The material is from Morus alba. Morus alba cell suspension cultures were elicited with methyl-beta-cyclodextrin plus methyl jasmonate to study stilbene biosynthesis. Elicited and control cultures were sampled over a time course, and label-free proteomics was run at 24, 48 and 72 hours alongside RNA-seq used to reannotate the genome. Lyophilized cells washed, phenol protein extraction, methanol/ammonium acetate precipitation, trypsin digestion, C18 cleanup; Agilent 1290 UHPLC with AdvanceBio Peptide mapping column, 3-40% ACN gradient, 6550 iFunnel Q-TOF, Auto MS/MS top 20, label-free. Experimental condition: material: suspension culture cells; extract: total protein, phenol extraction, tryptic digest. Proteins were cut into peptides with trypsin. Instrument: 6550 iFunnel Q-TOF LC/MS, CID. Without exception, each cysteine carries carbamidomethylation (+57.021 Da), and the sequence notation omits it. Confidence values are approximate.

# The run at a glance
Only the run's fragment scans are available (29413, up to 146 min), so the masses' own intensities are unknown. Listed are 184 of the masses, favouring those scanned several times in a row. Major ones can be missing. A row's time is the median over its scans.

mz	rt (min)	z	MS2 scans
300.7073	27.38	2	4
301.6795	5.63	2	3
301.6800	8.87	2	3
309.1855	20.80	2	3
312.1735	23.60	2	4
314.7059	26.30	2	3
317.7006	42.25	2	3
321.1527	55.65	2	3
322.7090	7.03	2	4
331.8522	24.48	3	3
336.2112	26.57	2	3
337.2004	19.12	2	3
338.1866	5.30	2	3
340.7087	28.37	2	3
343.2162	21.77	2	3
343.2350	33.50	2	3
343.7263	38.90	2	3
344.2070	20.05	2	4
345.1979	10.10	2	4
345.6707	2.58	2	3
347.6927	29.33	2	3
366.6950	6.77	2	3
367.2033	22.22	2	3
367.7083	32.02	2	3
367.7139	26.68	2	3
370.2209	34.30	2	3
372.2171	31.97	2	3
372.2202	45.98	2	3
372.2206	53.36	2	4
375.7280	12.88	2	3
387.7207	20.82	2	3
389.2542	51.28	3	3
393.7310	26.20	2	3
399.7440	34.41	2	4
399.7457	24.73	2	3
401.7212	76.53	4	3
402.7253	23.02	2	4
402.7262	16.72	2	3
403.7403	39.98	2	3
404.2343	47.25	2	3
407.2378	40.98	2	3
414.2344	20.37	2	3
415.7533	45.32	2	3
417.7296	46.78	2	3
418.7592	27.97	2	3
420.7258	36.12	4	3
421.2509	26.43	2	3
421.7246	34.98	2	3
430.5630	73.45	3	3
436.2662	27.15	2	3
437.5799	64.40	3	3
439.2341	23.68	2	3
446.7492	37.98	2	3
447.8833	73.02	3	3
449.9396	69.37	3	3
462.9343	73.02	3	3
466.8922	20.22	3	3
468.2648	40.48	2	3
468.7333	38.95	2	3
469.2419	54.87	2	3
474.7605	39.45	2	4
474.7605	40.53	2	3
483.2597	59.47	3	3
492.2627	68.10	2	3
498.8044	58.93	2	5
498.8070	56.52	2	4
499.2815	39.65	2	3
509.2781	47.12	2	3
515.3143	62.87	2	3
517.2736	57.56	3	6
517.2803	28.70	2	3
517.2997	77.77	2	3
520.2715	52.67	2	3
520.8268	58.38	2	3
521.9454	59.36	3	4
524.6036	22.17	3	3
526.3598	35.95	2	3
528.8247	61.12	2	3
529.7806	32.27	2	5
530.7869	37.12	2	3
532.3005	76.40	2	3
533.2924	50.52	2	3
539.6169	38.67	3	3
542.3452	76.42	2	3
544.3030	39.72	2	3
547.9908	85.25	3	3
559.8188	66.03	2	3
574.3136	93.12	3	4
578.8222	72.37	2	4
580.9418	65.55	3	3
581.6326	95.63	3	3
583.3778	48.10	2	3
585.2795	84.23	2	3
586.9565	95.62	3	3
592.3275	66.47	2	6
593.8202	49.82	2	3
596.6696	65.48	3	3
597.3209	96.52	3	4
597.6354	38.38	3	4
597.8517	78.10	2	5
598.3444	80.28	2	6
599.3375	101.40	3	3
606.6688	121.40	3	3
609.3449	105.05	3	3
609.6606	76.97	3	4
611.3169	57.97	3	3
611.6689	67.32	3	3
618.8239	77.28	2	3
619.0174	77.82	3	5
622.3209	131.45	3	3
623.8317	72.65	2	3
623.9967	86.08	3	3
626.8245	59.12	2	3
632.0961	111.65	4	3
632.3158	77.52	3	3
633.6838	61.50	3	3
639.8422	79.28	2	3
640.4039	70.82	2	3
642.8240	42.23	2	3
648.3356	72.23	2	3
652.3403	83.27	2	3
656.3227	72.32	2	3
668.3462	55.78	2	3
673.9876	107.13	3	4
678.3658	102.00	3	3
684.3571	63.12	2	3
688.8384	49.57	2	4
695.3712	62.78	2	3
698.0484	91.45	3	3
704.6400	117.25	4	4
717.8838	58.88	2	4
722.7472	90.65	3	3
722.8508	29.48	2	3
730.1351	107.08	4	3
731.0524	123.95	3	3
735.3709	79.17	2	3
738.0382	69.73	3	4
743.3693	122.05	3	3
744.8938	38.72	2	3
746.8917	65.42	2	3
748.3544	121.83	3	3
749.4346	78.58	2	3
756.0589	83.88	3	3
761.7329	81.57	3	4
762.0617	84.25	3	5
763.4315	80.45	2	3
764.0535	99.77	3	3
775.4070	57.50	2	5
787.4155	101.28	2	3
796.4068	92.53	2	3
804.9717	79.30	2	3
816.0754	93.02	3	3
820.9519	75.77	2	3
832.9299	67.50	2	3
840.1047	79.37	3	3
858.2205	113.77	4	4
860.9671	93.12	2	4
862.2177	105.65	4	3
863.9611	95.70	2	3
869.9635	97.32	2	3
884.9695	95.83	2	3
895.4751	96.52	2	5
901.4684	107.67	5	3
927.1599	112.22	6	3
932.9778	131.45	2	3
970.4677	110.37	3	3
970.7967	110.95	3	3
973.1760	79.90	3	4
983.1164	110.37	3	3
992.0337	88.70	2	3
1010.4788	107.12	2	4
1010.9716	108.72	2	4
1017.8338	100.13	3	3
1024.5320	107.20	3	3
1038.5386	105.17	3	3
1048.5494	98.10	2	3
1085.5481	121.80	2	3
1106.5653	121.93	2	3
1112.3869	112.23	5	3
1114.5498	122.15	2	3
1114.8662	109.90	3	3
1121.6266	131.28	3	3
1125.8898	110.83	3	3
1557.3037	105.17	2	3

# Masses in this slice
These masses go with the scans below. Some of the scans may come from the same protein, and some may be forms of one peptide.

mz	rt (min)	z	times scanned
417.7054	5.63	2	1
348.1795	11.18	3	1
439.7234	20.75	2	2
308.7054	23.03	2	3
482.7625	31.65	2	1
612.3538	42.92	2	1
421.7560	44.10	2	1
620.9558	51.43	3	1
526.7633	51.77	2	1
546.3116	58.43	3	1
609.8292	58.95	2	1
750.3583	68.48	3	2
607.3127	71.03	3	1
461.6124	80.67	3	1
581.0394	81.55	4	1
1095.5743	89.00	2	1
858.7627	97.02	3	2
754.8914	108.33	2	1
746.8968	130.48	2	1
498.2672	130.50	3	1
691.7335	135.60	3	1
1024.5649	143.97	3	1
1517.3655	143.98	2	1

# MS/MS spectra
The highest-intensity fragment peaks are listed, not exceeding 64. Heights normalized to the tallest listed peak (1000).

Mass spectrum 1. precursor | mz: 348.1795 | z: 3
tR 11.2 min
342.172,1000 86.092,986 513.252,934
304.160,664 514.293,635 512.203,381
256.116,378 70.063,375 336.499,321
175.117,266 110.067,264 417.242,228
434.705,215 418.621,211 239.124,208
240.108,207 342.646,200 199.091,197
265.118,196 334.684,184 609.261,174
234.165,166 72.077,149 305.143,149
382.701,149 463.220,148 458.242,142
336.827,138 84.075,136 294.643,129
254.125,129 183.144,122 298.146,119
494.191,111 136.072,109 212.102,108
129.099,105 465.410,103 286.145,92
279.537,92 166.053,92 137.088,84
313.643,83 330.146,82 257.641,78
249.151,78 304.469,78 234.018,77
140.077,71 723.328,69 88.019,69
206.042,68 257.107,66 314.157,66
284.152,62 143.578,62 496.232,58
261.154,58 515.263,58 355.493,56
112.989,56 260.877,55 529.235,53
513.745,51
Assignment: QERDPIER [very likely, 85%]
From: Pyruvate dehydrogenase E1 component subunit alpha (L484_027852, W9RNK6, Morus notabilis)
Fragment ions:
70.06: imm. P
143.58: y2-H2O²⁺
175.12: y1
199.09: b3-NH3²⁺
256.12: b4-H2O²⁺
265.12: b4²⁺
286.15: y2-H2O
304.16: y2
313.64: b5²⁺
342.17: prec-H2O³⁺
417.24: y3
434.71: b7²⁺
512.20: b4-NH3
514.29: y4
529.24: b4
609.26: b5-NH3

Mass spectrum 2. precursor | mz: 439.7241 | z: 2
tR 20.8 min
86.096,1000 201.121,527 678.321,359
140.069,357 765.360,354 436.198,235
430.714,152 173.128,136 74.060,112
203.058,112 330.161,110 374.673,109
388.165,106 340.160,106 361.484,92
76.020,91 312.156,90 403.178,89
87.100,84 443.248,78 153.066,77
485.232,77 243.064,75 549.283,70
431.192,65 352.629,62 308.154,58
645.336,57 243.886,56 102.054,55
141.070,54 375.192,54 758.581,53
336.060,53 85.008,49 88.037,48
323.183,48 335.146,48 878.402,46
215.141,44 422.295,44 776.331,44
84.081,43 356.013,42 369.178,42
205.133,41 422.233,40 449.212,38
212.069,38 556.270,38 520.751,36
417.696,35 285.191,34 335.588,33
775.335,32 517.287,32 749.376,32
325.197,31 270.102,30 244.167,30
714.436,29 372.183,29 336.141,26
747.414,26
Assignment: LSELTCR [very likely, 95%]
From: Proteasome subunit alpha type (L484_013680, W9QQK4, Morus notabilis)
Fragment ions:
74.06: imm. T
86.10: imm. L/I
87.10: imm. L/I M+1
102.05: imm. E
173.13: a2
201.12: b2
312.16: b3-H2O
330.16: b3
335.15: y2
374.67: y6-NH3²⁺
430.71: prec-H2O²⁺
436.20: y3
443.25: b4
549.28: y4
678.32: y5
765.36: y6

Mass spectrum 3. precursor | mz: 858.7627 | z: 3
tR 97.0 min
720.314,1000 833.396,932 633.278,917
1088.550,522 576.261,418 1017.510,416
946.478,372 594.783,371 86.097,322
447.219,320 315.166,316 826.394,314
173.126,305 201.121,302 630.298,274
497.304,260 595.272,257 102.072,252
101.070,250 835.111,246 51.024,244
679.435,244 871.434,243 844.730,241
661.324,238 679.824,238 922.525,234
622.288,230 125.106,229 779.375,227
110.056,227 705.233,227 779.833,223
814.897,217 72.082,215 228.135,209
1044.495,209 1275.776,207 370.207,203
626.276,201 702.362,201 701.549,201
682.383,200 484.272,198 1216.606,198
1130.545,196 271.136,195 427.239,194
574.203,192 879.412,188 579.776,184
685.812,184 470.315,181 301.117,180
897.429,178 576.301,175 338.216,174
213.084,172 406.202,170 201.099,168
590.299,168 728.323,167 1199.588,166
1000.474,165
Assignment: SINPDEAVAYGAAVQAAILSGEGNEK [near certain, 99%]
From: Heat shock 70 kDa protein 4 (L484_026318, W9R8D4, Morus notabilis)
Fragment ions:
72.08: imm. V
86.10: imm. L/I
101.07: imm. Q
173.13: a2
201.12: b2
213.08: PD internal
228.14: IN internal
271.14: QAA internal
315.17: b3
370.21: AAVQ internal
447.22: y4
576.26: y5
633.28: y6
720.31: y7
826.39: b8
833.40: y8
879.41: b9-H2O
897.43: b9
946.48: y9
1000.47: y10-NH3
1017.51: y10
1088.55: y11
1130.55: y23²⁺
1199.59: y12-NH3
1216.61: y12

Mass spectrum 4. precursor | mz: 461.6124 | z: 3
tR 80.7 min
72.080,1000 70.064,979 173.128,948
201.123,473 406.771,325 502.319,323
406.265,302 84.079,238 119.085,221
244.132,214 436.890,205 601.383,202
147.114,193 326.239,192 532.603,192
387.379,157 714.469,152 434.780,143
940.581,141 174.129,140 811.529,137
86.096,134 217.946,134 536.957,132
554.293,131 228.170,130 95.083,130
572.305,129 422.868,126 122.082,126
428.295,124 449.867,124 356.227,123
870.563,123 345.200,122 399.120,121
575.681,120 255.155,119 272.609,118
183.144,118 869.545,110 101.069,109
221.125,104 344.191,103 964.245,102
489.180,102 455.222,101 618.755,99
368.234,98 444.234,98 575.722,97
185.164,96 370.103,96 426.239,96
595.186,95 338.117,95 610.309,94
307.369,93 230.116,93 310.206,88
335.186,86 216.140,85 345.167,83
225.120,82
Assignment: TVSGVAGPLVILEK [near certain, 99%]
From: V-type proton ATPase subunit (L484_006060, W9QL95, Morus notabilis)
Fragment ions:
70.06: imm. P
72.08: imm. V
84.08: imm. K-NH3
86.10: imm. L/I
147.11: y1
173.13: a2
201.12: b2
406.27: y7²⁺
426.24: b5-H2O
434.78: y8²⁺
502.32: y4
554.29: b7-H2O
572.31: b7
601.38: y5
714.47: y6
811.53: y7

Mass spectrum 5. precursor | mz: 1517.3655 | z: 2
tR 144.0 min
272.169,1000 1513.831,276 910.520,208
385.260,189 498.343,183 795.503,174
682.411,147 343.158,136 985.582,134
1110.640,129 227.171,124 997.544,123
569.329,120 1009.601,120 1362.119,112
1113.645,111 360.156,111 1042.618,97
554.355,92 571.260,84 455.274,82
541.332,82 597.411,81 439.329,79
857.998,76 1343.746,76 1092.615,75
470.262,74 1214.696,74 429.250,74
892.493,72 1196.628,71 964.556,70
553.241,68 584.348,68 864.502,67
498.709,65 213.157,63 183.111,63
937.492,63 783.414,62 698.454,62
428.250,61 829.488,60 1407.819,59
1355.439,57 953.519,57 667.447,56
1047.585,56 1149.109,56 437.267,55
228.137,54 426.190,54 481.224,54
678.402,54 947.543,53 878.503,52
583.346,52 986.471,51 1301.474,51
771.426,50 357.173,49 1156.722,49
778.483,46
Assignment: VQDLLLLDVTPLSLGIETAGGVMTVLIPR [toss-up, 50%]; VQDLLLLDVTPLSLGLETAGGVMTVLIPR [toss-up, 50%]
Mass alone cannot separate the I and L versions.
From: Heat shock 70 kDa protein 4 (L484_026318, W9R8D4, Morus notabilis)
Fragment ions under the best match:
228.14: b2
272.17: y2
343.16: b3
385.26: y3
470.26: QDLL internal
498.34: y4
541.33: a5
569.33: b5
597.41: y5
682.41: b6
698.45: y6
778.48: b7-NH3
795.50: b7
829.49: y7
910.52: b8
985.58: y9
1009.60: b9
1042.62: y10
1092.62: b10-H2O
1110.64: b10
1113.65: y11
1214.70: y12
1343.75: y13
1407.82: b13
1513.83: y15

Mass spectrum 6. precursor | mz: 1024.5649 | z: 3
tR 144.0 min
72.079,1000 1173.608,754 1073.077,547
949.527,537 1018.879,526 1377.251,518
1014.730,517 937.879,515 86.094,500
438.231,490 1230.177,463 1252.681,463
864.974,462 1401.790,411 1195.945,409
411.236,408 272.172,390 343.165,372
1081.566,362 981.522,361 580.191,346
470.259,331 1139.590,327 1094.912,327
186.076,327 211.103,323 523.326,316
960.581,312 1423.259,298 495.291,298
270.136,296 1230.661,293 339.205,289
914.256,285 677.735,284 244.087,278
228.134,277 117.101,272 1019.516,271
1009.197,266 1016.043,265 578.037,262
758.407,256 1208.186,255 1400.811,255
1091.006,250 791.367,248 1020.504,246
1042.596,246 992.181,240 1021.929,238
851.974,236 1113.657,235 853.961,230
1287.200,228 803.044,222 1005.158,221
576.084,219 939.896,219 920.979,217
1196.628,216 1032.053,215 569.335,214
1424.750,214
Assignment: VQDLLLLDVTPLSLGIETAGGVMTVLIPR + a calcium ion in place of two protons (+37.947 Da) (site open) [long shot, 20%]; VQDLLLLDVTPLSLGLETAGGVMTVLIPR plus a calcium ion in place of two protons (+37.947 Da), site not determined [long shot, 20%]
Mass alone cannot separate the I and L versions.
From: Heat shock 70 kDa protein 4 (L484_026318, W9R8D4, Morus notabilis), if the peptide is right
Fragment ions under the best match:
72.08: imm. V
86.09: imm. L/I
228.13: b2
272.17: y2
343.17: b3
438.23: b4-H2O
470.26: QDLL internal
569.34: b5
981.52: y19²⁺
1018.88: prec-NH3³⁺
1032.05: y20²⁺
1042.60: y10
1073.08: y21-NH3²⁺
1081.57: y21²⁺
1113.66: y11

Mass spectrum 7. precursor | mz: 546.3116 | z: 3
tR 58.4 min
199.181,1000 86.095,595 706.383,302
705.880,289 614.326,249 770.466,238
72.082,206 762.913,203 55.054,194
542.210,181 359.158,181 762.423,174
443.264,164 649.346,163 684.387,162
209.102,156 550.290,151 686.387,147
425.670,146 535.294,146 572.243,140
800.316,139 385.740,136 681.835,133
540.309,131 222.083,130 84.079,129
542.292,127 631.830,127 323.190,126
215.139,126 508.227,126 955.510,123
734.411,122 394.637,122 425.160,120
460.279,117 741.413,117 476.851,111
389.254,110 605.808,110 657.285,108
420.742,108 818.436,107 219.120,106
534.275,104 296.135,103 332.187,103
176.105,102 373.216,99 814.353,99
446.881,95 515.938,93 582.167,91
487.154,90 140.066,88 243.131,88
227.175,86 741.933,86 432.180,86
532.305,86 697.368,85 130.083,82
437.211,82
Assignment: unidentified

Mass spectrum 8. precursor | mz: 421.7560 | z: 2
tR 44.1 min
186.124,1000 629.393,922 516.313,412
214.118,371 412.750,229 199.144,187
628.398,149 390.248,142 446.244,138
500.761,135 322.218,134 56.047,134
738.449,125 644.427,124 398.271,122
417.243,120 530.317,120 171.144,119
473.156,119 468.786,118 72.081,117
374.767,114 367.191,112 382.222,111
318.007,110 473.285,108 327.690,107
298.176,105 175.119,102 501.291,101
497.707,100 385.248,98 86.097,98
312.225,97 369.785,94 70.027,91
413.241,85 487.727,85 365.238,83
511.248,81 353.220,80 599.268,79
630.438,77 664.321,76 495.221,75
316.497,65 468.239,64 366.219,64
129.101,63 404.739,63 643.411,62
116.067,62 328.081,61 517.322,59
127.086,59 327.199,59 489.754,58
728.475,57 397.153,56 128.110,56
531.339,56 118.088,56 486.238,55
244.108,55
Assignment: NVLVLER [very likely, 90%]
From: arsenate reductase (glutathione/glutaredoxin) (L484_022560, W9R8A9, Morus notabilis)
Fragment ions:
72.08: imm. V
86.10: imm. L/I
175.12: y1
186.12: a2
214.12: b2
312.23: VLV internal
327.20: b3
412.75: prec-H2O²⁺
413.24: prec-NH3²⁺
417.24: y3
516.31: y4
629.39: y5
728.48: y6

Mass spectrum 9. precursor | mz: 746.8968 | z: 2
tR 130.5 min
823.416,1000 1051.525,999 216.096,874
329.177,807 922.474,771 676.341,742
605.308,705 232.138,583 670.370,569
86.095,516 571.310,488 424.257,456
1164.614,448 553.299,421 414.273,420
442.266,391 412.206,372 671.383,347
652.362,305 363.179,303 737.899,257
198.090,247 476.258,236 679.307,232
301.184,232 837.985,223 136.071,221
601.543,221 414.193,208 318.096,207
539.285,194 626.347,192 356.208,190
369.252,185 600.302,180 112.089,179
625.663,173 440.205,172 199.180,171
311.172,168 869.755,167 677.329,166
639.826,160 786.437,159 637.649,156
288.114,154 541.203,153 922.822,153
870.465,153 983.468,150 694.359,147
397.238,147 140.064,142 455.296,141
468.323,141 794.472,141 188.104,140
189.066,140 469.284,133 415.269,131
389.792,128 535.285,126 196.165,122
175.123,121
Assignment: GGTLLEVFAELMGR [near certain, 99%]
From: Pyruvate dehydrogenase E1 component subunit alpha (L484_027852, W9RNK6, Morus notabilis)
Fragment ions:
86.10: imm. L/I
188.10: a3
189.07: MG internal
198.09: b3-H2O
216.10: b3
232.14: y2
301.18: a4
311.17: b4-H2O
329.18: b4
363.18: y3
412.21: y7²⁺
424.26: b5-H2O
442.27: b5
476.26: y4
553.30: b6-H2O
571.31: b6
605.31: y5
652.36: b7-H2O
670.37: b7
676.34: y6
737.90: prec-H2O²⁺
823.42: y7
870.47: b9-H2O
922.47: y8
1051.53: y9
1164.61: y10

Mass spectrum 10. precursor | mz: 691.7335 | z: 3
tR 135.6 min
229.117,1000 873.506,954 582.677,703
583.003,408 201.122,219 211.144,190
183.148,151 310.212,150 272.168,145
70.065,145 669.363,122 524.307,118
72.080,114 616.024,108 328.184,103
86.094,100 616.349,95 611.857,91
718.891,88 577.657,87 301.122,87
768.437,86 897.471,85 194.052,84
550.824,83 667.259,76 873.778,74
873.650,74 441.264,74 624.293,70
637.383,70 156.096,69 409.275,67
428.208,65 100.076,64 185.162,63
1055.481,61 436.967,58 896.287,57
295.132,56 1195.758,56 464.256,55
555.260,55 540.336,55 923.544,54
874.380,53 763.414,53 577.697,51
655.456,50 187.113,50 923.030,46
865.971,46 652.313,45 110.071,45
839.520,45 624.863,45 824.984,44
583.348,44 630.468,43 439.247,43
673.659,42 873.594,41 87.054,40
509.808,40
Assignment: DLVPLVVDILVNHFGAVPR [near certain, 99%]
From: Ferredoxin--nitrite reductase, chloroplastic (S5FS06, Morus alba)
Fragment ions:
70.07: imm. P
72.08: imm. V
86.09: imm. L/I
87.05: imm. N
110.07: imm. H
183.15: PL-CO internal
201.12: a2
211.14: PL internal
229.12: b2
272.17: y2
310.21: LVP internal
328.18: b3
409.28: VPLV internal
441.26: VDIL internal
464.26: LVNH internal
524.31: PLVVD internal
611.86: y11²⁺
637.38: b6
669.36: y12²⁺
718.89: y13²⁺
768.44: y14²⁺
824.98: y15²⁺
873.51: y16²⁺
897.47: y8
923.03: y17²⁺

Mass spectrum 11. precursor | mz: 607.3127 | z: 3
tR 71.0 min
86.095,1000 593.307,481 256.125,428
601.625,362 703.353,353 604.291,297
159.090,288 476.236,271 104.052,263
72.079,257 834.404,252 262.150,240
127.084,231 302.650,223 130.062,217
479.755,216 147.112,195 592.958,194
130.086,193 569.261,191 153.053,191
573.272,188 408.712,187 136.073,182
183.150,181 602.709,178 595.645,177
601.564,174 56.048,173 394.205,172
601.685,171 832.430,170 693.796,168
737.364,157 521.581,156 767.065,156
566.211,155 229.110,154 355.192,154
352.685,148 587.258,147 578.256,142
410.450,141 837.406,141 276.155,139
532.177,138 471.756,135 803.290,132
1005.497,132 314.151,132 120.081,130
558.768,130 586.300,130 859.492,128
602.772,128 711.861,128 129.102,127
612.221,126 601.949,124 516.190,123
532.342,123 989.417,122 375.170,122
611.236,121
Assignment: LSKDEIEK(+43.01)MVQEAEK [likely, 75%]; LSK(+43.01)DEIEKMVQEAEK [long shot, 10%]
The peaks do not settle the modification site.
From: Heat shock 70 kDa protein 4 (L484_026318, W9R8D4, Morus notabilis)
Fragment ions under the best match:
72.08: imm. V
86.10: imm. L/I
104.05: imm. M
129.10: y1-H2O
130.09: y1-NH3
147.11: y1
276.16: y2
302.65: y5²⁺
476.24: y4
558.77: y9-H2O²⁺
587.26: y5-NH3
601.63: prec-NH3³⁺
604.29: y5
703.35: y6
737.36: b12²⁺
834.40: y7
837.41: b14²⁺
1005.50: y8

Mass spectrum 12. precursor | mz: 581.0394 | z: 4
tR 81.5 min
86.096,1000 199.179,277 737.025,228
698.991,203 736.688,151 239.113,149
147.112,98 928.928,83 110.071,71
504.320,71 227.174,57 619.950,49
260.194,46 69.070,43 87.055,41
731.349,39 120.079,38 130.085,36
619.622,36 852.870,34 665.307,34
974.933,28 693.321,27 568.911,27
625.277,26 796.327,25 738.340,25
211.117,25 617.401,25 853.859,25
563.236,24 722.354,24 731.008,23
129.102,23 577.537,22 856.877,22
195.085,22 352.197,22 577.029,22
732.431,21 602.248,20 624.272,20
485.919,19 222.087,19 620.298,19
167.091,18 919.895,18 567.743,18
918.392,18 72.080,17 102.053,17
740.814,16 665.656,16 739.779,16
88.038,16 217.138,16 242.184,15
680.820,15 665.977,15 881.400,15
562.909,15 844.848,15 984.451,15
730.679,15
Assignment: unidentified

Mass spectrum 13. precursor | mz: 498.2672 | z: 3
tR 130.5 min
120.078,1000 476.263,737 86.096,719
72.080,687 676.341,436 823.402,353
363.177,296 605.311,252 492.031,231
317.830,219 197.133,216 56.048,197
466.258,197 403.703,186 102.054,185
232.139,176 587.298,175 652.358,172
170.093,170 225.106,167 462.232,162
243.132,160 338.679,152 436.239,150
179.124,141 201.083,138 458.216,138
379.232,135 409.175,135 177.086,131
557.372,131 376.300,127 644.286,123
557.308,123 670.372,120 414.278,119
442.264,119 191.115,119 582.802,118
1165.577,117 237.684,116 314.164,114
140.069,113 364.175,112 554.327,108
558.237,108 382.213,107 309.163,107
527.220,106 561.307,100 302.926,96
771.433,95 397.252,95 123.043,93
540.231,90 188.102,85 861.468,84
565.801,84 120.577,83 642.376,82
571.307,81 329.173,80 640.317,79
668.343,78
The same neutral mass as scan 9, at another charge and at about the same time. Recurring here: scan 9's b6, b7, y2, y3, y4, y5, y6 and y7.
Assignment: GGTLLEVFAELMGR [near certain, 99%]
From: Pyruvate dehydrogenase E1 component subunit alpha (L484_027852, W9RNK6, Morus notabilis)
Fragment ions:
72.08: imm. V
86.10: imm. L/I
102.05: imm. E
120.08: imm. F
188.10: a3
232.14: y2
243.13: LE internal
338.68: y6²⁺
363.18: y3
403.70: y7-NH3²⁺
442.26: b5
476.26: y4
571.31: b6
582.80: y10²⁺
587.30: y5-H2O
605.31: y5
642.38: a7
652.36: b7-H2O
670.37: b7
676.34: y6
823.40: y7

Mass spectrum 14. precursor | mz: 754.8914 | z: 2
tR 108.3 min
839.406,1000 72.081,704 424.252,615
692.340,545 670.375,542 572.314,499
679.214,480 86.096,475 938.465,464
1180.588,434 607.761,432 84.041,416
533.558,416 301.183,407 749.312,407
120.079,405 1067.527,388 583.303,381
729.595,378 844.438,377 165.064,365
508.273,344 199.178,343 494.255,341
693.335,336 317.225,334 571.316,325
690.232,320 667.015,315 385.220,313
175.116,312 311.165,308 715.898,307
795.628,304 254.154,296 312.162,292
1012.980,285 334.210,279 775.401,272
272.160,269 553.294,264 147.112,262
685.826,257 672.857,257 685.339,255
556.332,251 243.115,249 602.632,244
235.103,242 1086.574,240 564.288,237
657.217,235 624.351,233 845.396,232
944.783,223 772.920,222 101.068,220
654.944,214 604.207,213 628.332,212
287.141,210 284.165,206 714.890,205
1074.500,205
Against scan 13, this peptide measures about 15.99 Da heavier. Shared peaks include scan 13's b6 and b7. Shifted by that mass: scan 13's y6 to 692.34, y7 to 839.41.
Assignment: GGTLLEVFAELM(+15.99)GR [very likely, 90%]
From: Pyruvate dehydrogenase E1 component subunit alpha (L484_027852, W9RNK6, Morus notabilis)
Fragment ions:
72.08: imm. V
86.10: imm. L/I
120.08: imm. F
175.12: y1
272.16: GTL internal
311.17: b4-H2O
424.25: b5-H2O
553.29: b6-H2O
571.32: b6
670.38: b7
692.34: y6
839.41: y7
938.47: y8
1067.53: y9
1180.59: y10

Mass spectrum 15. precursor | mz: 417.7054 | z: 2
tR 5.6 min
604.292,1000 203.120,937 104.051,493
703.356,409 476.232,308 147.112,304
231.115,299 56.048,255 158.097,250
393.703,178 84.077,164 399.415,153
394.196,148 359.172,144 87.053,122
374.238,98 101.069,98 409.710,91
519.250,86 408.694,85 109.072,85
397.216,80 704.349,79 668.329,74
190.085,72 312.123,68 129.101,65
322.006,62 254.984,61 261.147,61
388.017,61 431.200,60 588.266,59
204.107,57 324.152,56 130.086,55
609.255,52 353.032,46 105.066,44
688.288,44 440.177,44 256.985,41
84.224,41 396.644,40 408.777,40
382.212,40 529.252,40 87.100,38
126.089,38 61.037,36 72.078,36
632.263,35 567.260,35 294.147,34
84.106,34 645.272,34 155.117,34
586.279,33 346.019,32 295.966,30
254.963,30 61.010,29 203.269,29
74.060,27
Assignment: MVQEAEK [likely, 65%]
From: Heat shock 70 kDa protein 4 (L484_026318, W9R8D4, Morus notabilis), if the peptide is right
Fragment ions:
101.07: imm. Q
104.05: imm. M
129.10: y1-H2O
130.09: y1-NH3
147.11: y1
203.12: a2
231.12: b2
359.17: b3
408.69: prec-H2O²⁺
476.23: y4
586.28: y5-H2O
604.29: y5
688.29: b6
703.36: y6

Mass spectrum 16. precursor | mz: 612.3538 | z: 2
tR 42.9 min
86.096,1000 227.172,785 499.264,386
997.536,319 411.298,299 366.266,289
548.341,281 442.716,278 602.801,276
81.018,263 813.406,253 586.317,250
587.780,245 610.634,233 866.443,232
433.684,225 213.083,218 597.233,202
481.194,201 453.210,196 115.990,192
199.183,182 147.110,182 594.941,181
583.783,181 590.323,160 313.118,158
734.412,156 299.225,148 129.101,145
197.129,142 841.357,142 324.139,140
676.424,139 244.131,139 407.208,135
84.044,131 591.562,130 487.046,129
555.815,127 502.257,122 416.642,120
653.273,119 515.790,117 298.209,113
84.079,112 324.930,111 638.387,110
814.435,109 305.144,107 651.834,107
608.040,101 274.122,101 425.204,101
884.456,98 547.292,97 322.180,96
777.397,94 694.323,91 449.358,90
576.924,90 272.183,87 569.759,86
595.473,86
Assignment: LILAHDIATEK [near certain, 99%]
From: Pyruvate dehydrogenase E1 component subunit alpha (L484_027852, W9RNK6, Morus notabilis)
Fragment ions:
84.04: imm. E-H2O
86.10: imm. L/I
129.10: y1-H2O
147.11: y1
199.18: a2
227.17: b2
407.21: y7²⁺
411.30: b4
499.26: y9²⁺
547.29: y10-NH3²⁺
555.82: y10²⁺
813.41: y7
866.44: y8-H2O
884.46: y8
997.54: y9

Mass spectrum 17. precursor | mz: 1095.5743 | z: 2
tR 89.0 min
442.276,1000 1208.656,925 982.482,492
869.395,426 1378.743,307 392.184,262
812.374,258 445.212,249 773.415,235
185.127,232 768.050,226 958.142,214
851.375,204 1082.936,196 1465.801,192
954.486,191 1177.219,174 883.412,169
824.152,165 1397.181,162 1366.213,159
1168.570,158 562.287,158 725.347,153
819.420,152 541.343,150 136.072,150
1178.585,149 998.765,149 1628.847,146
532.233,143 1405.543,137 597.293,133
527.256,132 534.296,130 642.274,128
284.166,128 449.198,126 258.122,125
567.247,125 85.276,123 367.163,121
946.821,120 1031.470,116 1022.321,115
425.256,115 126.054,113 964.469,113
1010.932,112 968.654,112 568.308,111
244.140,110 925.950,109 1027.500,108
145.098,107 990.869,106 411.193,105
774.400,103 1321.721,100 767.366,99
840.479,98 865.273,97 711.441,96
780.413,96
Assignment: AVDYLYSGIPEAAEVAVPVAR [near certain, 99%]
From: Ubiquitin receptor RAD23 (L484_004410, W9SKK2, Morus notabilis)
Fragment ions:
136.07: imm. Y
425.26: y4-NH3
442.28: y4
449.20: b4
541.34: y5
562.29: b5
711.44: y7
725.35: b6
812.37: b7
840.48: y8
851.38: b8-H2O
869.40: b8
954.49: a9
964.47: b9-H2O
982.48: b9
1208.66: y12
1321.72: y13
1378.74: y14
1465.80: y15
1628.85: y16

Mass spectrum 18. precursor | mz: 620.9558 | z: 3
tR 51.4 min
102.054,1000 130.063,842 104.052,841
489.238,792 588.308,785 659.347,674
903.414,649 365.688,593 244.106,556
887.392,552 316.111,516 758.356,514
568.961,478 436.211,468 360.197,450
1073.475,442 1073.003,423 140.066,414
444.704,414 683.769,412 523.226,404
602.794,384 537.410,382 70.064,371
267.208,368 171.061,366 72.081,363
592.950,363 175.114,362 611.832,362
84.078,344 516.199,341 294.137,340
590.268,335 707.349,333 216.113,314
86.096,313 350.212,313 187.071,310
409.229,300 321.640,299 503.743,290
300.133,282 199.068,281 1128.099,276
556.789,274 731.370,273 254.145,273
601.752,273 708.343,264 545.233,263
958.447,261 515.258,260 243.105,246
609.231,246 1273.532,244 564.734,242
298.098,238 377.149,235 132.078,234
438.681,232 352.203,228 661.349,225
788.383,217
Assignment: THLYGWEADEAVENAR [near certain, 99%]
From: cysteine desulfurase (L484_007761, W9RYP8, Morus notabilis)
Fragment ions:
72.08: imm. V
86.10: imm. L/I
102.05: imm. E
316.11: EAD internal
352.20: b3
360.20: y3
489.24: y4
515.26: b4
588.31: y5
601.75: b10²⁺
659.35: y6
758.36: b6
788.38: y7
887.39: b7
903.41: y8
958.45: b8
1073.48: b9
1273.53: b11

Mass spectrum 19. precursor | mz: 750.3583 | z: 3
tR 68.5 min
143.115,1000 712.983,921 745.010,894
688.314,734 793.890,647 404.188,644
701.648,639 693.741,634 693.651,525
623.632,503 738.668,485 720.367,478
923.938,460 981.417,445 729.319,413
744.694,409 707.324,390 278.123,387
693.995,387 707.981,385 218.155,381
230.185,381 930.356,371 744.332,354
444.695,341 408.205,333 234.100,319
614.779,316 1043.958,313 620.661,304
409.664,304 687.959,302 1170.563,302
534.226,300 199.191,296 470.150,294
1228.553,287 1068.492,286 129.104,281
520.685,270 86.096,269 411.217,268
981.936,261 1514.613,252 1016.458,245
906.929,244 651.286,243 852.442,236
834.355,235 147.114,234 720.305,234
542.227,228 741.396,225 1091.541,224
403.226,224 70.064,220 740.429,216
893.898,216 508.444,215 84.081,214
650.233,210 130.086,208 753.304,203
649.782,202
Assignment: LGEHNIDVLEGNEQFINAAK plus a potassium ion in place of a proton (+37.956 Da), site not determined [toss-up, 40%]
From: Trypsin (P00761, Sus scrofa), a common contaminant, if the peptide is right
Fragment ions:
84.08: imm. K-NH3
86.10: imm. L/I
129.10: y1-H2O
130.09: y1-NH3
147.11: y1
403.23: y4
534.23: b5-NH3
693.65: y18³⁺
744.69: prec-NH3³⁺
906.93: y16²⁺
923.94: b16²⁺
1016.46: b18²⁺
1068.49: y19²⁺
1091.54: y10

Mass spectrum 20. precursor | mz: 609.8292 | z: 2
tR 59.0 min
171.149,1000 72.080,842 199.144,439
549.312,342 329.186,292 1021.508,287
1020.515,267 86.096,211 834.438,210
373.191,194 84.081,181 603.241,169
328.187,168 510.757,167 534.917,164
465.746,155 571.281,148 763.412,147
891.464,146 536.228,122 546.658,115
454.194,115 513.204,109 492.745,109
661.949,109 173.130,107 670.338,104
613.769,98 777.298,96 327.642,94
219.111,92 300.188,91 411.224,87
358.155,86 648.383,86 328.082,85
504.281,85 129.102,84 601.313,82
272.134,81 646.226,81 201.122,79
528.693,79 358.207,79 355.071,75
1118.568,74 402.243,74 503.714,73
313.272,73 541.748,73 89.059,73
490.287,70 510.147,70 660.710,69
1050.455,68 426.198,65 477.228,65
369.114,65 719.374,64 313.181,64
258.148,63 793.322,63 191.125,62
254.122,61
Assignment: VVEGADVFLGGR [near certain, 99%]
From: Ferredoxin--nitrite reductase, chloroplastic (S5FS06, Morus alba)
Fragment ions:
72.08: imm. V
86.10: imm. L/I
171.15: a2
199.14: b2
272.13: y3-NH3
300.19: a3
328.19: b3
402.24: y4
510.76: y10²⁺
549.31: y5
571.28: b6
601.31: prec-NH3²⁺
648.38: y6
670.34: b7
763.41: y7
834.44: y8
891.46: y9
1020.52: y10

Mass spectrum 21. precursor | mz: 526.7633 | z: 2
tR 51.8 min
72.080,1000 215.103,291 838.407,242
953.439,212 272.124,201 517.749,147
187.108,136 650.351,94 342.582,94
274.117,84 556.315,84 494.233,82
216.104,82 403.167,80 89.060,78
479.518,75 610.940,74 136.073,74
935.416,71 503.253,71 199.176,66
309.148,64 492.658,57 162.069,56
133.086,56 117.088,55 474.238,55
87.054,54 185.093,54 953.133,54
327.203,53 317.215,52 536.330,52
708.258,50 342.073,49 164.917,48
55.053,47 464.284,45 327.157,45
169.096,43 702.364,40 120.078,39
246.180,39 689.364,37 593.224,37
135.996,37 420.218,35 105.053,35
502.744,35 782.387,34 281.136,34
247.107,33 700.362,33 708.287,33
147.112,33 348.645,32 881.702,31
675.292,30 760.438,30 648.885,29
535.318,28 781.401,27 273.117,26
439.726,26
Assignment: VDGMDAFAVK [very likely, 90%]
From: Pyruvate dehydrogenase E1 component subunit alpha (L484_027852, W9RNK6, Morus notabilis)
Fragment ions:
72.08: imm. V
120.08: imm. F
147.11: y1
187.11: a2
215.10: b2
246.18: y2
272.12: b3
317.22: y3
403.17: b4
464.28: y4
517.75: prec-H2O²⁺
535.32: y5
650.35: y6
781.40: y7
838.41: y8
935.42: y9-H2O
953.44: y9

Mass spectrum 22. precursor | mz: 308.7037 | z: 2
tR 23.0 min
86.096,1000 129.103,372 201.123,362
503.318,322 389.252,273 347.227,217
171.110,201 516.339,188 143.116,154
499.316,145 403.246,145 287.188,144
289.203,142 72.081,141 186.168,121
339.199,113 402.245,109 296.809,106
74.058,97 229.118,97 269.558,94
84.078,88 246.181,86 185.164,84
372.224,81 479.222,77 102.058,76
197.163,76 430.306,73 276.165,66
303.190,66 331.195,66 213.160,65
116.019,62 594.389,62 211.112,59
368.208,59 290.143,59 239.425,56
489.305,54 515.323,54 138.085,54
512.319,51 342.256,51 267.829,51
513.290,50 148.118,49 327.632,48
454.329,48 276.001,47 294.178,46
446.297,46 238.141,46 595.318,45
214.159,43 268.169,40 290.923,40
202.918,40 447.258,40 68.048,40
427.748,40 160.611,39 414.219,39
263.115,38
Assignment: no peptide assigned

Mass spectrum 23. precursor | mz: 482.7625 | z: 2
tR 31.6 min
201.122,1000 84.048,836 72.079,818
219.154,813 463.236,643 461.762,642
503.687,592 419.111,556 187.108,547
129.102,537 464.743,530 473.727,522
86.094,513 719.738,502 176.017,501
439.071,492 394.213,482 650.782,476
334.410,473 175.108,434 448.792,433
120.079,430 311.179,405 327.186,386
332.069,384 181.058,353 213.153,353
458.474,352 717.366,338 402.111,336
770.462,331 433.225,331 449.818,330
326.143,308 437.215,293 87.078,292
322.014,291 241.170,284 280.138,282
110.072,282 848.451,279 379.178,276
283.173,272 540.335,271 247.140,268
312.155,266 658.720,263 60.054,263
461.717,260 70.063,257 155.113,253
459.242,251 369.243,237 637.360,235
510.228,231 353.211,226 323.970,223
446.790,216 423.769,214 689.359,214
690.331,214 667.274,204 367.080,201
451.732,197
Assignment: (-17.03)-QSLNAAHIK [long shot, 35%]
From: Protein ABCI7 (L484_023299, W9RZ07, Morus notabilis), if the peptide is right
Fragment ions:
86.09: imm. L/I
110.07: imm. H
129.10: y1-H2O
181.06: b2-H2O
312.16: b3
327.19: y6²⁺

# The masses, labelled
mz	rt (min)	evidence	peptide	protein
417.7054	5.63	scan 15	MVQEAEK (uncertain)	Heat shock 70 kDa protein 4 (W9R8D4), if the peptide is right
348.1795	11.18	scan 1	QERDPIER	Pyruvate dehydrogenase E1 component subunit alpha (W9RNK6)
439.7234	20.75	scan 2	LSELTCR	Proteasome subunit alpha type (W9QQK4)
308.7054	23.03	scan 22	unknown	-
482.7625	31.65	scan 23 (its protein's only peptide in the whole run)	(-17.03)-QSLNAAHIK (only a guess)	Protein ABCI7 (W9RZ07), if the peptide is right (rests on one peptide)
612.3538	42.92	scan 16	LILAHDIATEK	Pyruvate dehydrogenase E1 component subunit alpha (W9RNK6)
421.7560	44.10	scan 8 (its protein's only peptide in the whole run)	NVLVLER	arsenate reductase (glutathione/glutaredoxin) (W9R8A9) (rests on one peptide)
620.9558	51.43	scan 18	THLYGWEADEAVENAR	cysteine desulfurase (W9RYP8)
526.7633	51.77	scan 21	VDGMDAFAVK	Pyruvate dehydrogenase E1 component subunit alpha (W9RNK6)
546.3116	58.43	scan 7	unknown	-
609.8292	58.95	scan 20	VVEGADVFLGGR	Ferredoxin--nitrite reductase, chloroplastic (S5FS06)
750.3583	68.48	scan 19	LGEHNIDVLEGNEQFINAAK with a potassium ion in place of a proton (+37.956 Da); the site is not settled (only a guess)	Trypsin (P00761) of Sus scrofa, a contaminant, if the peptide is right
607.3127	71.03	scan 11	LSKDEIEK(+43.01)MVQEAEK (site uncertain)	Heat shock 70 kDa protein 4 (W9R8D4)
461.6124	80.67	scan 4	TVSGVAGPLVILEK	V-type proton ATPase subunit (W9QL95)
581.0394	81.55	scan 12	unknown	-
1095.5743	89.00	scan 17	AVDYLYSGIPEAAEVAVPVAR	Ubiquitin receptor RAD23 (W9SKK2)
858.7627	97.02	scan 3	SINPDEAVAYGAAVQAAILSGEGNEK	Heat shock 70 kDa protein 4 (W9R8D4)
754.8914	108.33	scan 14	GGTLLEVFAELM(+15.99)GR	Pyruvate dehydrogenase E1 component subunit alpha (W9RNK6)
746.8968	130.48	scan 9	GGTLLEVFAELMGR	Pyruvate dehydrogenase E1 component subunit alpha (W9RNK6)
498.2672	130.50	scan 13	GGTLLEVFAELMGR	Pyruvate dehydrogenase E1 component subunit alpha (W9RNK6)
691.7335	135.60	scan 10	DLVPLVVDILVNHFGAVPR	Ferredoxin--nitrite reductase, chloroplastic (S5FS06)
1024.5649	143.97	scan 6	VQDLLLLDVTPLSLGIETAGGVMTVLIPR plus a calcium ion in place of two protons (+37.947 Da), site not determined (only a guess)	Heat shock 70 kDa protein 4 (W9R8D4), if the peptide is right
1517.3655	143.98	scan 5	VQDLLLLDVTPLSLGIETAGGVMTVLIPR (I or L uncertain)	Heat shock 70 kDa protein 4 (W9R8D4)

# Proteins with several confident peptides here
- Scans 1, 9, 13, 14, 16 and 21: 4 peptides of Pyruvate dehydrogenase E1 component subunit alpha (L484_027852, W9RNK6, Morus notabilis). These scans cover residues 61-74, 189-198, 246-253 and 257-267 of its 324 residues.
- Scans 3, 5 and 11: 3 peptides of Heat shock 70 kDa protein 4 (L484_026318, W9R8D4, Morus notabilis). These scans cover residues 368-422 and 516-530 of its 648 residues. Scans 6 and 15 may belong here too.
- Scans 10 and 20: 2 peptides of Ferredoxin--nitrite reductase, chloroplastic (S5FS06, Morus alba). These scans cover residues 532-543 and 562-580 of its 587 residues.